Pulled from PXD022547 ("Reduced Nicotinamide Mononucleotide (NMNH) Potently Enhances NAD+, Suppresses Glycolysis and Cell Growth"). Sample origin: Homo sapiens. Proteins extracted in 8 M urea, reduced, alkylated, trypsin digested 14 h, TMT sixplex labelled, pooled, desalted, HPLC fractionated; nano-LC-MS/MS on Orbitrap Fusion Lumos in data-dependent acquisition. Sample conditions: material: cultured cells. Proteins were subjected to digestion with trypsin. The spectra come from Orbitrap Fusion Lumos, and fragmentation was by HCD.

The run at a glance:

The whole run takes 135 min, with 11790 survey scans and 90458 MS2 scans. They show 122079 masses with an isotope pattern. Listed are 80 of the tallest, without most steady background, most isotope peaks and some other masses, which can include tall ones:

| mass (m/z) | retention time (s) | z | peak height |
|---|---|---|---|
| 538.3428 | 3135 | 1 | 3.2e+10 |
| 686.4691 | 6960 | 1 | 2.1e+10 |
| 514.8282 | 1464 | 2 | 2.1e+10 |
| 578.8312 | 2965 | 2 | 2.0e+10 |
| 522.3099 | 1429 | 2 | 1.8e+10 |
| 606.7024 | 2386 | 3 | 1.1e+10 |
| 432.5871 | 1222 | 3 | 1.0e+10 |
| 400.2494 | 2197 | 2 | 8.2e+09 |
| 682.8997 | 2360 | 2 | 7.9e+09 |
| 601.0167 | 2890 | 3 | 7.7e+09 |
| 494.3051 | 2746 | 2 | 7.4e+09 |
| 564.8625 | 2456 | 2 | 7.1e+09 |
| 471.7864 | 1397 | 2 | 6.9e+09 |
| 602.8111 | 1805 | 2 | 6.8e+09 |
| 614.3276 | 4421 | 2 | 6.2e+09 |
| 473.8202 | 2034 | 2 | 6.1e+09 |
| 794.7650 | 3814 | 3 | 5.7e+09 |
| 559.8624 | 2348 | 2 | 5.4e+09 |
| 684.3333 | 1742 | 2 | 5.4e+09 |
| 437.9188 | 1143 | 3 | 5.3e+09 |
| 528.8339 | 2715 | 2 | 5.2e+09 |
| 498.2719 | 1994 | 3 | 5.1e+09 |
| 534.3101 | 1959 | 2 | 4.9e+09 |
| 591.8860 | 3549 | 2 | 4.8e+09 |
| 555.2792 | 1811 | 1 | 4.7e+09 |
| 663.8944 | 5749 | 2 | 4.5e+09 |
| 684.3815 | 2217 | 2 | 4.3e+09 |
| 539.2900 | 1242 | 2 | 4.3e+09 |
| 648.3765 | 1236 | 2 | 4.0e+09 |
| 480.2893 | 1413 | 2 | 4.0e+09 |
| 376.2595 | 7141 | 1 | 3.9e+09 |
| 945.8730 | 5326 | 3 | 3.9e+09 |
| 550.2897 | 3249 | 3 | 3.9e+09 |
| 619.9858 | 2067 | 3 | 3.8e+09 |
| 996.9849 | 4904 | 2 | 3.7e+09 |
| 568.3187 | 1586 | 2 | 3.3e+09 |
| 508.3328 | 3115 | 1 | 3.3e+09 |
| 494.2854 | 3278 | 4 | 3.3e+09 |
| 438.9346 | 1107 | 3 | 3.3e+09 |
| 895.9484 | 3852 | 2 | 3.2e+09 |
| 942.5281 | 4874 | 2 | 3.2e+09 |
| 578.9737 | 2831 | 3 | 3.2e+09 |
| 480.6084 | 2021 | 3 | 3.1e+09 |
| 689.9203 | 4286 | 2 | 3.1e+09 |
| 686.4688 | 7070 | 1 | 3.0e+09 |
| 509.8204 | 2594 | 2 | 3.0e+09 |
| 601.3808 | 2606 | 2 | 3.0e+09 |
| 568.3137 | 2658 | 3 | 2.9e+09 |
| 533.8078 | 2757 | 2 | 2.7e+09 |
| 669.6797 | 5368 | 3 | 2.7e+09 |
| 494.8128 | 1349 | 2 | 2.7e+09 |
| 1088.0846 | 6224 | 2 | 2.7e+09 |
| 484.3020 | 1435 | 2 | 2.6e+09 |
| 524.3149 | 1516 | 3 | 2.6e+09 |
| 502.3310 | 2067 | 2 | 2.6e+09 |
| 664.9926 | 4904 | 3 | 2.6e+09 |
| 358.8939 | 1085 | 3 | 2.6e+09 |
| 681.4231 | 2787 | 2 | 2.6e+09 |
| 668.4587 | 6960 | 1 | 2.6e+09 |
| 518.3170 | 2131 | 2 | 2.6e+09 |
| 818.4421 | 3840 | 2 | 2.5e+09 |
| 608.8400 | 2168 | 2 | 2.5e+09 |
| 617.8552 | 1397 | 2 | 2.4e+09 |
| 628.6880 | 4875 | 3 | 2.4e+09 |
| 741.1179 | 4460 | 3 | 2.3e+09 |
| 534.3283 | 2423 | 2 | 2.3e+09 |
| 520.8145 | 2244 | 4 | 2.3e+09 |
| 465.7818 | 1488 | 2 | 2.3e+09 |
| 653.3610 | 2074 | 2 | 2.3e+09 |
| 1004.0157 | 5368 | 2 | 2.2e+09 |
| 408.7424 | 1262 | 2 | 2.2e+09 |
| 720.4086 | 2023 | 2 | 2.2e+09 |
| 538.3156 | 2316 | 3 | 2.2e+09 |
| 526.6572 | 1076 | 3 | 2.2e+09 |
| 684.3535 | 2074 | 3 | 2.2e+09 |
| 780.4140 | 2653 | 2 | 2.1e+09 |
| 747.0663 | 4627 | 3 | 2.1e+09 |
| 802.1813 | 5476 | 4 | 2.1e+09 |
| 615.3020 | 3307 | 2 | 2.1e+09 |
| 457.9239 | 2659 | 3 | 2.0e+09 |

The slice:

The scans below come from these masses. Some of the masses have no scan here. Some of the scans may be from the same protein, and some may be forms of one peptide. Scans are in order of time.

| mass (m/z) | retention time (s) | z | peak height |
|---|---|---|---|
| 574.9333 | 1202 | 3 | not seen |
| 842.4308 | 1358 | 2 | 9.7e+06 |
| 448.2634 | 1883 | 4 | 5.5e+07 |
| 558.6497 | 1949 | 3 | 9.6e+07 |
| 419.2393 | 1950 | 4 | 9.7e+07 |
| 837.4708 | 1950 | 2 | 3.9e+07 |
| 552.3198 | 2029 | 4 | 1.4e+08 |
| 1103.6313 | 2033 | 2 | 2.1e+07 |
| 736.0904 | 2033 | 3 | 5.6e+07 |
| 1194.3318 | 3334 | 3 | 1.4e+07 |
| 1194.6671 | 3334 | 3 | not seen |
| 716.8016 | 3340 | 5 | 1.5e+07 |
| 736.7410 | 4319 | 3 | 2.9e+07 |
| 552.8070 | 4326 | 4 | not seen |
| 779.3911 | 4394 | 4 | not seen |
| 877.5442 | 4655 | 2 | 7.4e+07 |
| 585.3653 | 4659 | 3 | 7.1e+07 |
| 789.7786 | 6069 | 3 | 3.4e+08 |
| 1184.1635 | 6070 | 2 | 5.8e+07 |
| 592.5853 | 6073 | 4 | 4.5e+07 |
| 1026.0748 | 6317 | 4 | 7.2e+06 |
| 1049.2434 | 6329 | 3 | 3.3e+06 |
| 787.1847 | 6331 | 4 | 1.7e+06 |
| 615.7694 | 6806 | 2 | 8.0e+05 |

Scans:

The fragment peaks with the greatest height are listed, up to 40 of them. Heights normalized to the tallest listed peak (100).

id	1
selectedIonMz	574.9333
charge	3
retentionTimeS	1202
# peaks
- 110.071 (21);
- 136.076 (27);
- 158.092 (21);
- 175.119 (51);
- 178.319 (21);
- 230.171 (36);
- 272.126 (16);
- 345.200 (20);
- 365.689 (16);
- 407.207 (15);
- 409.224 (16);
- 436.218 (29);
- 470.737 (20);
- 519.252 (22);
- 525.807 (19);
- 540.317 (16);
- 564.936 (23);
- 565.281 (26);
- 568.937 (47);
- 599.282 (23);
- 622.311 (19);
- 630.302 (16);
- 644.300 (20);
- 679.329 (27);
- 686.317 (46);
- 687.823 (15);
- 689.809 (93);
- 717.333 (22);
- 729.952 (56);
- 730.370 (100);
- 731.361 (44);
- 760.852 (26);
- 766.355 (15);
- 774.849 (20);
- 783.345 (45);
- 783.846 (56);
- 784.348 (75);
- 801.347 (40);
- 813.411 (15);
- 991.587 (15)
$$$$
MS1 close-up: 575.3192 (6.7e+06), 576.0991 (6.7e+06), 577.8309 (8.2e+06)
Interpreted peaks:
mz,ion
175.119,y1
436.218,y4
599.282,y5
686.317,y6
801.347,y7
689.809,y13^2+
345.200,b1
565.281,b3
622.311,b4
679.329,b5
766.355,b6
519.252,b8^2+
644.300,b10^2+
687.823,b11^2+
774.849,b13^2+
158.092,y1-NH3
783.345,y7-H2O
568.937,precursor-H2O^3+
136.076,imm(Y)
230.171,whole tag
Putative IDs:
1. (+229.16)-DGYGGSRDSYSSSR (99%)
From: RNA-binding motif protein, X chromosome (RBMX, P38159) (or a close relative)

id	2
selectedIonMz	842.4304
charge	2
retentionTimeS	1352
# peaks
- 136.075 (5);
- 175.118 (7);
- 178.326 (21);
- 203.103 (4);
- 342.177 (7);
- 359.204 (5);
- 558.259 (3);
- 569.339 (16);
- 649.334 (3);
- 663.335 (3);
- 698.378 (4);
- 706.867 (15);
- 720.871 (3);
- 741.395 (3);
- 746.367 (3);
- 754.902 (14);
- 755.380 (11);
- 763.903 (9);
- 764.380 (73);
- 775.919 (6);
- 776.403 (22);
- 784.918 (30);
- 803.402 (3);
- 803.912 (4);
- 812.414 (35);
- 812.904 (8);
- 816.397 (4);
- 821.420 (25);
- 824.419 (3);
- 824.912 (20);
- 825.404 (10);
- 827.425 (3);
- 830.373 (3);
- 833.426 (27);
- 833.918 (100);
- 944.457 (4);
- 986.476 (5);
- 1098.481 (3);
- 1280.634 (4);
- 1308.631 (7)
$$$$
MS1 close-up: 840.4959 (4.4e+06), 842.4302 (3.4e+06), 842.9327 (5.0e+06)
Interpreted peaks:
mz,ion
175.118,y1
359.204,y3
569.339,y5
698.378,y6
741.395,y13^2+
784.918,y14^2+
830.373,b8
986.476,b9
558.259,b10^2+
663.335,b12^2+
755.380,b14^2+
342.177,y3-NH3
775.919,y14-H2O^2+
776.403,y14-NH3^2+
1098.481,b10-NH3
1308.631,b12-NH3
746.367,b14-H2O^2+
833.426,precursor-H2O^2+
833.918,precursor-NH3^2+
136.075,imm(Y)
Putative IDs:
1. DSYGGPPRREPLPSR (99%)
From: RNA-binding motif protein, X chromosome (RBMX, P38159) (or a close relative)

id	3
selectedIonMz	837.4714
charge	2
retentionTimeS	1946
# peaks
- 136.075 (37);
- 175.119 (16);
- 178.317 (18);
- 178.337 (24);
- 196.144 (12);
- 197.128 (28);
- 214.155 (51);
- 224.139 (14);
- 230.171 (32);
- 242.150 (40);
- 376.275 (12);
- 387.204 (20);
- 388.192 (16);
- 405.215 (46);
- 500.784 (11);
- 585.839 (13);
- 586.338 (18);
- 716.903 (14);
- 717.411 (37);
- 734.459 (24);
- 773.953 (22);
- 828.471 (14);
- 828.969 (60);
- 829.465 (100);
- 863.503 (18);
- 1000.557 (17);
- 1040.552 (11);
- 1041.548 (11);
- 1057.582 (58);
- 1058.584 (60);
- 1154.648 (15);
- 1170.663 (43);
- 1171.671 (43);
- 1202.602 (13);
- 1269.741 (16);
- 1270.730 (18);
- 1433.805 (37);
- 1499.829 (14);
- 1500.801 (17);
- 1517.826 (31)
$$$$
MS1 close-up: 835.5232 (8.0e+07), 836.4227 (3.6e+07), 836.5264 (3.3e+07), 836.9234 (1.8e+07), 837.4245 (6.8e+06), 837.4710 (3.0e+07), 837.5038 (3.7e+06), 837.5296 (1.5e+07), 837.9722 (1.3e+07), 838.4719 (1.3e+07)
Interpreted peaks:
mz,ion
175.119,y1
734.459,y4
863.503,y5
1000.557,y6
500.784,y6^2+
1057.582,y7
1170.663,y8
585.839,y8^2+
1269.741,y9
716.903,y10^2+
242.150,b2
405.215,b3
1499.829,b11
1040.552,y7-NH3
224.139,b2-H2O
387.204,b3-H2O
388.192,b3-NH3
214.155,a2
828.471,precursor-H2O^2+
828.969,precursor-NH3^2+
136.075,imm(Y)
230.171,whole tag
586.338,y8^2+ isotope
829.465,precursor-NH3^2+ isotope
1041.548,y7-NH3 isotope
1058.584,y7 isotope
1171.671,y8 isotope
Putative IDs:
1. QLYVLGHEAMK(+229.16)R (99%)
From: Ubiquitin-like modifier-activating enzyme 1 (UBA1, P22314)

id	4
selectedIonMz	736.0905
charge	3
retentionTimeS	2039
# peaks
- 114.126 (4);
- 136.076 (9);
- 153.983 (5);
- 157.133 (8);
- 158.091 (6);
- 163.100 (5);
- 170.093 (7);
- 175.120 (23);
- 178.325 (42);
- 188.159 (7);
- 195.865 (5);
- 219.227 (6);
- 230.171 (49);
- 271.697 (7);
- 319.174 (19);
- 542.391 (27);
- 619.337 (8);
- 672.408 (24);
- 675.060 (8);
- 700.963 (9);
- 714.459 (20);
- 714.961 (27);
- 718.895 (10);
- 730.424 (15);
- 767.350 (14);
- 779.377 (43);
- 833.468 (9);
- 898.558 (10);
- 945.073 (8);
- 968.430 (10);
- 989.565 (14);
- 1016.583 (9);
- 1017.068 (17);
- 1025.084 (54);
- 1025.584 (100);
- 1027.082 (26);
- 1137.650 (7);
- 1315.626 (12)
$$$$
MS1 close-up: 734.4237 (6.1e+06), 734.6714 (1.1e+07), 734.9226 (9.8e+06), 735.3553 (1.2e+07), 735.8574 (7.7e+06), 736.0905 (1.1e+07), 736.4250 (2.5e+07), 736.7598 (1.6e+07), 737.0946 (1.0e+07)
Interpreted peaks:
mz,ion
175.120,y1
319.174,y3
779.377,y7
619.337,y9^2+
718.895,y11^2+
542.391,b3
271.697,b3^2+
898.558,b6
714.459,b9^2+
1016.583,b15^2+
158.091,y1-NH3
157.133,a2
730.424,precursor-NH3^3+
230.171,whole tag
714.961,b9^2+ isotope
Putative IDs:
1. AIK(+229.16)VEQATK(+229.16)PSFESGR (90%)
From: RNA-binding motif protein, X chromosome (RBMX, P38159)

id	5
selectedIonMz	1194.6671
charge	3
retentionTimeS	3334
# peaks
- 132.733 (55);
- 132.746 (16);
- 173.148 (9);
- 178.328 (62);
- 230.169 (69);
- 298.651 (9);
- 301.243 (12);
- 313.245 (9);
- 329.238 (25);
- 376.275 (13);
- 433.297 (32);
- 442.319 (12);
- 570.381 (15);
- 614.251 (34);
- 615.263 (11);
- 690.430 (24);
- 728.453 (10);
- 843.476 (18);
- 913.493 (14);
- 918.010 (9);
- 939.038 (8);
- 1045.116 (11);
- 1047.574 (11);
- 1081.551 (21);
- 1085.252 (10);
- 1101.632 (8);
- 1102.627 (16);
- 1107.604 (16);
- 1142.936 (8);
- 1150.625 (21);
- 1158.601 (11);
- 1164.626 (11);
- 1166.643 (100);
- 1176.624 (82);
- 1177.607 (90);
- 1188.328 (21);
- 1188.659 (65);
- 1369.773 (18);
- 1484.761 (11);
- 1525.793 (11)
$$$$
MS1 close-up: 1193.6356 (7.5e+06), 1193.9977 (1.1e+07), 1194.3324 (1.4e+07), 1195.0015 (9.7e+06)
Interpreted peaks:
mz,ion
376.275,y1
433.297,y2
690.430,y5
329.238,b1
442.319,b2
570.381,b3
728.453,b5
843.476,b6
1101.632,b14^2+
301.243,a1
1188.328,precursor-NH3^3+
230.169,whole tag
1188.659,precursor-NH3^3+ isotope
Putative IDs:
1. (+229.16)-VIQSADSK(+229.16)TK(+229.16)ENVNATENC(+57.02)ISAVGK(+229.16) isolated at M+2 (90%)
From: Importin-5 (IPO5, O00410)

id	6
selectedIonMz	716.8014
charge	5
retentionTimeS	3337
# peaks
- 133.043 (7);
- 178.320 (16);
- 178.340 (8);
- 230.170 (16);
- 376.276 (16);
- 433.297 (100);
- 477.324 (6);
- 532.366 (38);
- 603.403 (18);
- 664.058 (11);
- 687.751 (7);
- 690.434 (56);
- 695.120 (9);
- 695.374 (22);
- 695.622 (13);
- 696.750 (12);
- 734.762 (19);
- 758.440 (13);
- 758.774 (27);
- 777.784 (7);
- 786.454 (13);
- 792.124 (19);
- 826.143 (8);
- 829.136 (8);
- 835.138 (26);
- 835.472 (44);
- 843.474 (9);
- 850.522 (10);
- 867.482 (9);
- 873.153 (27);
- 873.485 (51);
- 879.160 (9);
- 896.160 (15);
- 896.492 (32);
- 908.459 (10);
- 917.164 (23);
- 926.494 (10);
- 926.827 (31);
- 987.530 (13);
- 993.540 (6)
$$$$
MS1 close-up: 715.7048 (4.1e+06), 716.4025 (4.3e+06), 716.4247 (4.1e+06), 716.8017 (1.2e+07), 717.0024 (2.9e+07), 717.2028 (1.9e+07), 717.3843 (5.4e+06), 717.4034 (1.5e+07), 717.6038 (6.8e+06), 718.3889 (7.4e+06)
Interpreted peaks:
mz,ion
376.276,y1
433.297,y2
532.366,y3
603.403,y4
690.434,y5
843.474,b6
696.750,b13^3+
734.762,b14^3+
758.440,b15^3+
792.124,b16^3+
835.138,b17^3+
873.153,b18^3+
926.494,b19^3+
133.043,imm(C(cam))
230.170,whole tag
758.774,b15^3+ isotope
835.472,b17^3+ isotope
873.485,b18^3+ isotope
926.827,b19^3+ isotope
Putative IDs:
1. (+229.16)-VIQSADSK(+229.16)TK(+229.16)ENVNATENC(+57.02)ISAVGK(+229.16) (99%)
From: Importin-5 (IPO5, O00410)

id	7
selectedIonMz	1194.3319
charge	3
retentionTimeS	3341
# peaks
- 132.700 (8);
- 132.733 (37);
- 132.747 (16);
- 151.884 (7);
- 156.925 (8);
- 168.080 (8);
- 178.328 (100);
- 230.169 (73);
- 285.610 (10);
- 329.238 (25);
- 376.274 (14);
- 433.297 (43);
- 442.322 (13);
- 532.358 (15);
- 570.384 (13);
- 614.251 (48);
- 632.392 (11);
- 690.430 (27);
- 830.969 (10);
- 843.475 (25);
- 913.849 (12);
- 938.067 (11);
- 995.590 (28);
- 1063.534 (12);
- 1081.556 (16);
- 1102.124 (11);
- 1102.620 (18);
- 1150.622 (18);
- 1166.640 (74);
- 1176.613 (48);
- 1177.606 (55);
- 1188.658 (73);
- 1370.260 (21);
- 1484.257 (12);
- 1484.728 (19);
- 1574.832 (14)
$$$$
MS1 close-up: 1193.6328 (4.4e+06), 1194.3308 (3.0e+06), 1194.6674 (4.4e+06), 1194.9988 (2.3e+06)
Interpreted peaks:
mz,ion
376.274,y1
433.297,y2
532.358,y3
690.430,y5
329.238,b1
442.322,b2
570.384,b3
843.475,b6
938.067,b11^2+
1574.832,y13-NH3
230.169,whole tag
Putative IDs:
1. (+229.16)-VIQSADSK(+229.16)TK(+229.16)ENVNATENC(+57.02)ISAVGK(+229.16) isolated at M+1 (75%)
2. (+229.16)-VIQSADSK(+229.16)TK(+229.16)EN(+0.98)VNATENC(+57.02)ISAVGK(+229.16) (10%)
3. another sequence or form (15%)
From: Importin-5 (IPO5, O00410)

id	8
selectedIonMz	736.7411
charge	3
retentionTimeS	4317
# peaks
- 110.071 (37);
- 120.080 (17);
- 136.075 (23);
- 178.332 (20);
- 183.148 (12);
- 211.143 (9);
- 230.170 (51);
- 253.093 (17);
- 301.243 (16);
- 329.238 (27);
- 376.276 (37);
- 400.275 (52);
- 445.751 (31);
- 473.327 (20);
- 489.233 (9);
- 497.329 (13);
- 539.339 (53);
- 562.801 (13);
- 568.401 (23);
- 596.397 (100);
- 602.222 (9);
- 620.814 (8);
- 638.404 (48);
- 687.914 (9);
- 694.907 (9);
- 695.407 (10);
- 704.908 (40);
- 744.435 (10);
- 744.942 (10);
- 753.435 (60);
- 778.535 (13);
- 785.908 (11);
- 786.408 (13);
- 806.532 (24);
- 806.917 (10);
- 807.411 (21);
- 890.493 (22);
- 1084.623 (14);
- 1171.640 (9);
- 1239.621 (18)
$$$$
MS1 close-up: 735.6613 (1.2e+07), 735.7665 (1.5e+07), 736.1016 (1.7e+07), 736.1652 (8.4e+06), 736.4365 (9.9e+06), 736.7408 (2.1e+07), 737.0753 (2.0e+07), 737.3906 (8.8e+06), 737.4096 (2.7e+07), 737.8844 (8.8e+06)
Interpreted peaks:
mz,ion
376.276,y1
539.339,y2
638.404,y3
753.435,y4
890.493,y5
445.751,y5^2+
562.801,y7^2+
1239.621,y8
806.917,y11^2+
329.238,b1
400.275,b2
497.329,b3
596.397,b4
806.532,b6
1084.623,b8
785.908,b12^2+
301.243,a1
568.401,a4
778.535,a6
183.148,internal-PL-CO
211.143,internal-PL
253.093,internal-HD
489.233,internal-PLYN(+0.98)
110.071,imm(H)
120.080,imm(F)
136.075,imm(Y)
230.170,whole tag
786.408,b12^2+ isotope
Putative IDs:
1. (+229.16)-VAPVPLYN(+0.98)SFHDVYK(+229.16) (99%)
From: Kynureninase (KYNU, Q16719)

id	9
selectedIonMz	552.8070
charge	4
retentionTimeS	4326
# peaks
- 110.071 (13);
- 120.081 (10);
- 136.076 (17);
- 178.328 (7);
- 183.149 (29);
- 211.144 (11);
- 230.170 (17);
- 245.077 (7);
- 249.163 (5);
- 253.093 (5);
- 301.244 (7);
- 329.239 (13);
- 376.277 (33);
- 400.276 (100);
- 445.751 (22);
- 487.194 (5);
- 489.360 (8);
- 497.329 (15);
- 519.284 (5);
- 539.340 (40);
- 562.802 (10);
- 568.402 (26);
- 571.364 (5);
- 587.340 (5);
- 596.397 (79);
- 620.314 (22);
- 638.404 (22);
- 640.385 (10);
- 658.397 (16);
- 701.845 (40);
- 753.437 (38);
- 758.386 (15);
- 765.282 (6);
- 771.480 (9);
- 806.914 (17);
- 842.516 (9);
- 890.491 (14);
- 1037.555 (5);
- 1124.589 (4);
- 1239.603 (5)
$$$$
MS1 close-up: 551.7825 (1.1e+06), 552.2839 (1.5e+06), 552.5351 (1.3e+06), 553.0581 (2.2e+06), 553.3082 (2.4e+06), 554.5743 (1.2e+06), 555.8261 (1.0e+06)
The same neutral mass as scan 8, in a different charge state and at about the same time. The peaks in common include that scan's y1, y2, y3, y4, y5, y5^2+, y7^2+ and y11^2+.
Interpreted peaks:
mz,ion
376.277,y1
539.340,y2
638.404,y3
753.437,y4
890.491,y5
445.751,y5^2+
1037.555,y6
519.284,y6^2+
1124.589,y7
562.802,y7^2+
620.314,y8^2+
701.845,y9^2+
758.386,y10^2+
806.914,y11^2+
329.239,b1
400.276,b2
497.329,b3
596.397,b4
301.244,a1
568.402,a4
183.149,internal-PL-CO
211.144,internal-PL
253.093,internal-HD
487.194,internal-N(+0.98)SFH
110.071,imm(H)
120.081,imm(F)
136.076,imm(Y)
230.170,whole tag
Putative IDs:
1. (+229.16)-VAPVPLYN(+0.98)SFHDVYK(+229.16) (99%)
From: Kynureninase (KYNU, Q16719)

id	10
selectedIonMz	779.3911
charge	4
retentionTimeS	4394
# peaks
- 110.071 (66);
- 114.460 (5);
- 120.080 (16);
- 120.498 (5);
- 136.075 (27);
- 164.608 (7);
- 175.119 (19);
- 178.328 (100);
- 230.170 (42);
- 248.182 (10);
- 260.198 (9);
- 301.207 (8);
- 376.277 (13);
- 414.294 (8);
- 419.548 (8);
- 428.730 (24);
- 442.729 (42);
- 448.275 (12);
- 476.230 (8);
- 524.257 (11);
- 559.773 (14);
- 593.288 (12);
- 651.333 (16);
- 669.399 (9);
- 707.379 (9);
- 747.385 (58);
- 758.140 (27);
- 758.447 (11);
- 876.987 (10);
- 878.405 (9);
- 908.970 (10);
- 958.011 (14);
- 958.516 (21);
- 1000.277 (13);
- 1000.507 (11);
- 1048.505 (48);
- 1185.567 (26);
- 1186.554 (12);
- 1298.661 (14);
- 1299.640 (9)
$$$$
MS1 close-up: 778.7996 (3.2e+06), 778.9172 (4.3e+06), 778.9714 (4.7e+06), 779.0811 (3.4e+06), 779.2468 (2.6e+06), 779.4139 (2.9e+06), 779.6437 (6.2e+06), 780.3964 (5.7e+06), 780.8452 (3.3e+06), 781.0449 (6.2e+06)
Interpreted peaks:
mz,ion
175.119,y1
878.405,y7
1048.505,y9
1185.567,y10
593.288,y10^2+
1298.661,y11
301.207,b1
448.275,b2
747.385,b5
442.729,b6^2+
524.257,b7^2+
559.773,b8^2+
908.970,b14^2+
110.071,imm(H)
120.080,imm(F)
136.075,imm(Y)
230.170,whole tag
Putative IDs:
1. (+229.16)-AFPSDHYAIESQLQLHGLNIEESMR (90%)
From: Kynureninase (KYNU, Q16719)

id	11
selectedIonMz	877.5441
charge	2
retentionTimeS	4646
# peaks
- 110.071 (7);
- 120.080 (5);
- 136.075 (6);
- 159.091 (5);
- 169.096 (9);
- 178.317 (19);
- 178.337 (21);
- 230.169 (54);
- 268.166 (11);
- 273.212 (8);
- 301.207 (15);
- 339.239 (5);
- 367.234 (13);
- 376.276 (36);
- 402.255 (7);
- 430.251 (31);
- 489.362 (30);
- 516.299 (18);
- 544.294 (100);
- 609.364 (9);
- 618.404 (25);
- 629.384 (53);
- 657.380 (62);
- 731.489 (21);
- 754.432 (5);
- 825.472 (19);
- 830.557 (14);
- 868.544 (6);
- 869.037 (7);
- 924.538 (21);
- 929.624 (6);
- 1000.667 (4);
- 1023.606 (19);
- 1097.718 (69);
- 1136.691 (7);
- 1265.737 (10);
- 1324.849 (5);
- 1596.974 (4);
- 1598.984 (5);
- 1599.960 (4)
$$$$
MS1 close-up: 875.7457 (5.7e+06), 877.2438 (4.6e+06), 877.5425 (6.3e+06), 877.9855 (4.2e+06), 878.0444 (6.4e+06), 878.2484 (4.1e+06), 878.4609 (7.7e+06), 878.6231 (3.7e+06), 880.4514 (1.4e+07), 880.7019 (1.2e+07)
Interpreted peaks:
mz,ion
376.276,y1
489.362,y2
618.404,y3
731.489,y4
830.557,y5
929.624,y6
1000.667,y7
1097.718,y8
1324.849,y10
301.207,b1
430.251,b2
544.294,b3
657.380,b4
754.432,b5
825.472,b6
924.538,b7
1023.606,b8
1136.691,b9
1265.737,b10
273.212,a1
402.255,a2
516.299,a3
629.384,a4
868.544,precursor-H2O^2+
869.037,precursor-NH3^2+
169.096,internal-PA
268.166,internal-PAV
367.234,internal-PAVV
609.364,internal-PAVVIE
230.169,whole tag
Putative IDs:
1. (+229.16)-AENIPAVVIEIK(+229.16) (99%)
From: Proton-coupled zinc antiporter SLC30A1 (SLC30A1, Q9Y6M5)

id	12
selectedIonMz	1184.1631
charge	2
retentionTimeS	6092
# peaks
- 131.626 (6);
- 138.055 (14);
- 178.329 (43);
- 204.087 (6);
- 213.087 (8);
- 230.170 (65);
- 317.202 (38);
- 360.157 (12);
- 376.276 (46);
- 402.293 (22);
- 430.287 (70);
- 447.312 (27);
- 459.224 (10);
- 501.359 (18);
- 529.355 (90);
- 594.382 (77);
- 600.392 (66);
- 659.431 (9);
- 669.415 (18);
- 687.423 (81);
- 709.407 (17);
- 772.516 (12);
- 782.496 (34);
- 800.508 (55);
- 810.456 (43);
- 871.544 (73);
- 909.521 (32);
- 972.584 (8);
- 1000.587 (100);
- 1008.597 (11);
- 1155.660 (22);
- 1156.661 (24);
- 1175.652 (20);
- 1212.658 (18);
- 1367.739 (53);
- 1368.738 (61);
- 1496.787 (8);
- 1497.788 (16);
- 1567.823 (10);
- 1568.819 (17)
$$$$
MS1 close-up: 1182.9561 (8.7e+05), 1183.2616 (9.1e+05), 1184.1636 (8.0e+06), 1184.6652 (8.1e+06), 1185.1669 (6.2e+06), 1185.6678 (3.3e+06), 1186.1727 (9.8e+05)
Interpreted peaks:
mz,ion
376.276,y1
447.312,y2
594.382,y3
709.407,y4
810.456,y5
909.521,y6
1008.597,y7
1155.660,y8
1367.739,y10
1496.787,y11
1567.823,y12
317.202,b1
430.287,b2
529.355,b3
600.392,b4
687.423,b5
800.508,b6
871.544,b7
1000.587,b8
1212.658,b10
669.415,b5-H2O
782.496,b6-H2O
402.293,a2
501.359,a3
659.431,a5
772.516,a6
1175.652,precursor-NH3^2+
213.087,internal-PD
360.157,internal-PDF
459.224,internal-PDFV
230.170,whole tag
1156.661,y8 isotope
1368.738,y10 isotope
1568.819,y12 isotope
Putative IDs:
1. (+229.16)-SLVASLAEPDFVVTDFAK(+229.16) (99%)
From: Ubiquitin-like modifier-activating enzyme 1 (UBA1, P22314)

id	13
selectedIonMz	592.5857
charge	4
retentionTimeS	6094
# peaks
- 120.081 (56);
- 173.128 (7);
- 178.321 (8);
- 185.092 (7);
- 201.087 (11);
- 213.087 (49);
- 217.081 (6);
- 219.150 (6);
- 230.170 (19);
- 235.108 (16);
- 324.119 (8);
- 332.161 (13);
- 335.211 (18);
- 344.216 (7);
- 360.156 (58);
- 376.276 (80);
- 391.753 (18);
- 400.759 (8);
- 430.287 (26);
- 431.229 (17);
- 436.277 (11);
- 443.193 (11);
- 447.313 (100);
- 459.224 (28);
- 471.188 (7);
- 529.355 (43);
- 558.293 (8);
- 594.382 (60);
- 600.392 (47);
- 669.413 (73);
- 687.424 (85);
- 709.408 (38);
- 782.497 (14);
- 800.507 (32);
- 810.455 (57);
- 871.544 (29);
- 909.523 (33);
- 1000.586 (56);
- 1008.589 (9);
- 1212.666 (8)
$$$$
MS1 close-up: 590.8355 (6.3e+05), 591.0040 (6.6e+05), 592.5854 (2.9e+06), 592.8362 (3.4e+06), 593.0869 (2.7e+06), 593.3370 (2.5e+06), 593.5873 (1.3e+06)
Same neutral mass as scan 12, at another charge and at about the same time. The peaks in common include that scan's b10, y1, y2, y3, y4, y5, y6 and y7.
Interpreted peaks:
mz,ion
376.276,y1
447.313,y2
594.382,y3
709.408,y4
810.455,y5
909.523,y6
1008.589,y7
430.287,b2
529.355,b3
600.392,b4
687.424,b5
800.507,b6
871.544,b7
1000.586,b8
1212.666,b10
669.413,b5-H2O
782.497,b6-H2O
185.092,internal-PD-CO
201.087,internal-AE
213.087,internal-PD
217.081,internal-TD
360.156,internal-PDF
459.224,internal-PDFV
558.293,internal-PDFVV
120.081,imm(F)
230.170,whole tag
Putative IDs:
1. (+229.16)-SLVASLAEPDFVVTDFAK(+229.16) (99%)
From: Ubiquitin-like modifier-activating enzyme 1 (UBA1, P22314)

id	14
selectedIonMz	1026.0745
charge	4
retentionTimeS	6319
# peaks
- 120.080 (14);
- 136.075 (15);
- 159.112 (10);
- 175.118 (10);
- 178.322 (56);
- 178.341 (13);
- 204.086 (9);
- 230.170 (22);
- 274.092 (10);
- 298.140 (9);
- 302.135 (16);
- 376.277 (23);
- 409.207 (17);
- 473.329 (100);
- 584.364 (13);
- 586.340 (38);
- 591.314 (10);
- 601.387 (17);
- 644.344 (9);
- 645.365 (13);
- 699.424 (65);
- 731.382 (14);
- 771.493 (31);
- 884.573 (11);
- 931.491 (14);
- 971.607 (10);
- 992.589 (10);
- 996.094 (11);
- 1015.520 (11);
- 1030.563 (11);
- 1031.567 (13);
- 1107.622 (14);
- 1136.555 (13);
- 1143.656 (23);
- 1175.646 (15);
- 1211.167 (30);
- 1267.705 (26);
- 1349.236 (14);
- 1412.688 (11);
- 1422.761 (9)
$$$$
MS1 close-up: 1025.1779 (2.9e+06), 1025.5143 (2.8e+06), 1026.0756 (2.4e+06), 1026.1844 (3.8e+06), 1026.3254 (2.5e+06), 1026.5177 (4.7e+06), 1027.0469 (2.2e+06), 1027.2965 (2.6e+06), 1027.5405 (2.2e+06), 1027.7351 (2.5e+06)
Interpreted peaks:
mz,ion
376.277,y1
473.329,y2
601.387,y3
771.493,y5
884.573,y6
971.607,y7
586.340,b3
699.424,b4
992.589,b7
1107.622,b8
996.094,b14^2+
1175.646,b17^2+
1211.167,b18^2+
1267.705,b19^2+
1349.236,b20^2+
1422.761,b21^2+
584.364,y3-NH3
409.207,internal-PPVD
120.080,imm(F)
136.075,imm(Y)
230.170,whole tag
Putative IDs:
1. (+229.16)-IQDLPPVDLSLVNK(+229.16)DEN(+0.98)AIYFLGNSLGLQPK(+229.16) isolated at M+2 (70%)
2. (+229.16)-IQDLPPVDLSLVN(+0.98)K(+229.16)DENAIYFLGNSLGLQPK(+229.16) isolated at M+2 (15%)
From: Kynureninase (KYNU, Q16719)

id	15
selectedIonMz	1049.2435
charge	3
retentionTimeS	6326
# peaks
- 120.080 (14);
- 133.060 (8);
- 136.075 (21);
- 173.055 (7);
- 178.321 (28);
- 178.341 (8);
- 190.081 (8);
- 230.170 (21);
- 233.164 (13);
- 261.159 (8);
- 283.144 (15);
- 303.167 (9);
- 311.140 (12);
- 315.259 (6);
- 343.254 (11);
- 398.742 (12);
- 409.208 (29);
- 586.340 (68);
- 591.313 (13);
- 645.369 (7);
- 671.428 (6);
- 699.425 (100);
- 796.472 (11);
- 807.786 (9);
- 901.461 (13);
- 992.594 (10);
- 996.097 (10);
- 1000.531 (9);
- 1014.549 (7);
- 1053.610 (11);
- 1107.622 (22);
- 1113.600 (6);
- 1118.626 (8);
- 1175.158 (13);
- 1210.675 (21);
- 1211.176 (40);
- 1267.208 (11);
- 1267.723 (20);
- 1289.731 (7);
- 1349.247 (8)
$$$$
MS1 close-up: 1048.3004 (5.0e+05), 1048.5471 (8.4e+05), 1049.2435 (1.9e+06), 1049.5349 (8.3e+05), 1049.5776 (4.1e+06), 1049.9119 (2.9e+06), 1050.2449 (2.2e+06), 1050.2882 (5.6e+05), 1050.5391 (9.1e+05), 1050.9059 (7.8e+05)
Interpreted peaks:
mz,ion
133.060,y1
190.081,y2
303.167,y3
343.254,b1
586.340,b3
699.425,b4
796.472,b5
992.594,b7
1107.622,b8
996.097,b14^2+
1053.610,b15^2+
1175.158,b17^2+
1210.675,b18^2+
1267.208,b19^2+
173.055,y2-NH3
1289.731,b10-H2O
315.259,a1
671.428,a4
233.164,internal-FL-CO
261.159,internal-FL
283.144,internal-YF-CO
311.140,internal-YF
409.208,internal-PPVD
120.080,imm(F)
136.075,imm(Y)
230.170,whole tag
1211.176,b18^2+ isotope
Putative IDs:
1. (+229.16)-IQDLPPVDLSLVNK(+229.16)DENAIYFLGN (99%)
From: Kynureninase (KYNU, Q16719)

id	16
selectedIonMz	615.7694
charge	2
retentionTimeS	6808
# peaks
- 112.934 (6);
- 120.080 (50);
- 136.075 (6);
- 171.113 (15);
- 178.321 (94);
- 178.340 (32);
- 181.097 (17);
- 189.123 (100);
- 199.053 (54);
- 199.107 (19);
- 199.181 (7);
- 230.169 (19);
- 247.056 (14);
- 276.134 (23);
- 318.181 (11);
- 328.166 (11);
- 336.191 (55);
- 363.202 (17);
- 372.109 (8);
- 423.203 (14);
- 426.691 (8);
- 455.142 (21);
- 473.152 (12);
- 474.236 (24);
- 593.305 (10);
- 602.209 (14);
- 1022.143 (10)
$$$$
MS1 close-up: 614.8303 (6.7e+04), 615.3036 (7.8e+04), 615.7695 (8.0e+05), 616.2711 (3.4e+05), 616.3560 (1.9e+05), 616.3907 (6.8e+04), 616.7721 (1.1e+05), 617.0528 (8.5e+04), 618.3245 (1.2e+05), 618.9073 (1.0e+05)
Interpreted peaks: none made
Putative IDs: no reliable match

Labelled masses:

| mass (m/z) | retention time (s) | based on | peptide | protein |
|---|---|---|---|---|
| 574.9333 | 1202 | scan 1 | (+229.16)-DGYGGSRDSYSSSR | RBMX (or a close relative) |
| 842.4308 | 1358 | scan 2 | DSYGGPPRREPLPSR | RBMX (or a close relative) |
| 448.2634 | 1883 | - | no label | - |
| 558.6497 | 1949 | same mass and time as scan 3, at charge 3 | QLYVLGHEAMK(+229.16)R | UBA1 |
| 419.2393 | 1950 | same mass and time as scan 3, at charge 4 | QLYVLGHEAMK(+229.16)R | UBA1 |
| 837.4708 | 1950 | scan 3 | QLYVLGHEAMK(+229.16)R | UBA1 |
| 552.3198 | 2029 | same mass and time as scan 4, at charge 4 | AIK(+229.16)VEQATK(+229.16)PSFESGR | RBMX |
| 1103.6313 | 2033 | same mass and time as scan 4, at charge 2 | AIK(+229.16)VEQATK(+229.16)PSFESGR | RBMX |
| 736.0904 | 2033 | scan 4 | AIK(+229.16)VEQATK(+229.16)PSFESGR | RBMX |
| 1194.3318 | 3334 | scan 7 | (+229.16)-VIQSADSK(+229.16)TK(+229.16)ENVNATENC(+57.02)ISAVGK(+229.16) isolated at M+1 (uncertain) | IPO5 |
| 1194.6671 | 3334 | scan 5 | (+229.16)-VIQSADSK(+229.16)TK(+229.16)ENVNATENC(+57.02)ISAVGK(+229.16) isolated at M+2 | IPO5 |
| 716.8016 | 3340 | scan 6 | (+229.16)-VIQSADSK(+229.16)TK(+229.16)ENVNATENC(+57.02)ISAVGK(+229.16) | IPO5 |
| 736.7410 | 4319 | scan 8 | (+229.16)-VAPVPLYN(+0.98)SFHDVYK(+229.16) | KYNU |
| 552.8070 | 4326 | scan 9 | (+229.16)-VAPVPLYN(+0.98)SFHDVYK(+229.16) | KYNU |
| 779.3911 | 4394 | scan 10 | (+229.16)-AFPSDHYAIESQLQLHGLNIEESMR | KYNU |
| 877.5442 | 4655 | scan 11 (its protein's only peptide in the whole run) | (+229.16)-AENIPAVVIEIK(+229.16) | SLC30A1 (rests on one peptide) |
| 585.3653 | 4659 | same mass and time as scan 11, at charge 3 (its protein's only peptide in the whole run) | (+229.16)-AENIPAVVIEIK(+229.16) | SLC30A1 (rests on one peptide) |
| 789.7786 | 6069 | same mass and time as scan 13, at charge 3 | (+229.16)-SLVASLAEPDFVVTDFAK(+229.16) | UBA1 |
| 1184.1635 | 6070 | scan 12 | (+229.16)-SLVASLAEPDFVVTDFAK(+229.16) | UBA1 |
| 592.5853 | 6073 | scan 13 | (+229.16)-SLVASLAEPDFVVTDFAK(+229.16) | UBA1 |
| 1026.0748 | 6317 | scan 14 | (+229.16)-IQDLPPVDLSLVNK(+229.16)DEN(+0.98)AIYFLGNSLGLQPK(+229.16) isolated at M+2 (uncertain) | KYNU |
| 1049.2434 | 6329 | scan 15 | (+229.16)-IQDLPPVDLSLVNK(+229.16)DENAIYFLGN | KYNU |
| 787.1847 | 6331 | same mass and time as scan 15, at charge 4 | (+229.16)-IQDLPPVDLSLVNK(+229.16)DENAIYFLGN | KYNU |
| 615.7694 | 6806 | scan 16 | no label | - |

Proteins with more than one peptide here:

- Scans 1, 2 and 4: 3 peptides of RNA-binding motif protein, X chromosome (RBMX, P38159). These scans cover residues 78-93, 188-202 and 318-331 of its 391 residues. 2 of the peptides could also come from a close relative.
- Scans 3, 12 and 13: 2 peptides of Ubiquitin-like modifier-activating enzyme 1 (UBA1, P22314). These scans cover residues 58-69 and 305-322 of its 1058 residues.
- Scans 8, 9, 10, 14 and 15: 4 peptides of Kynureninase (KYNU, Q16719). These scans cover residues 51-81, 164-188 and 435-449 of its 465 residues.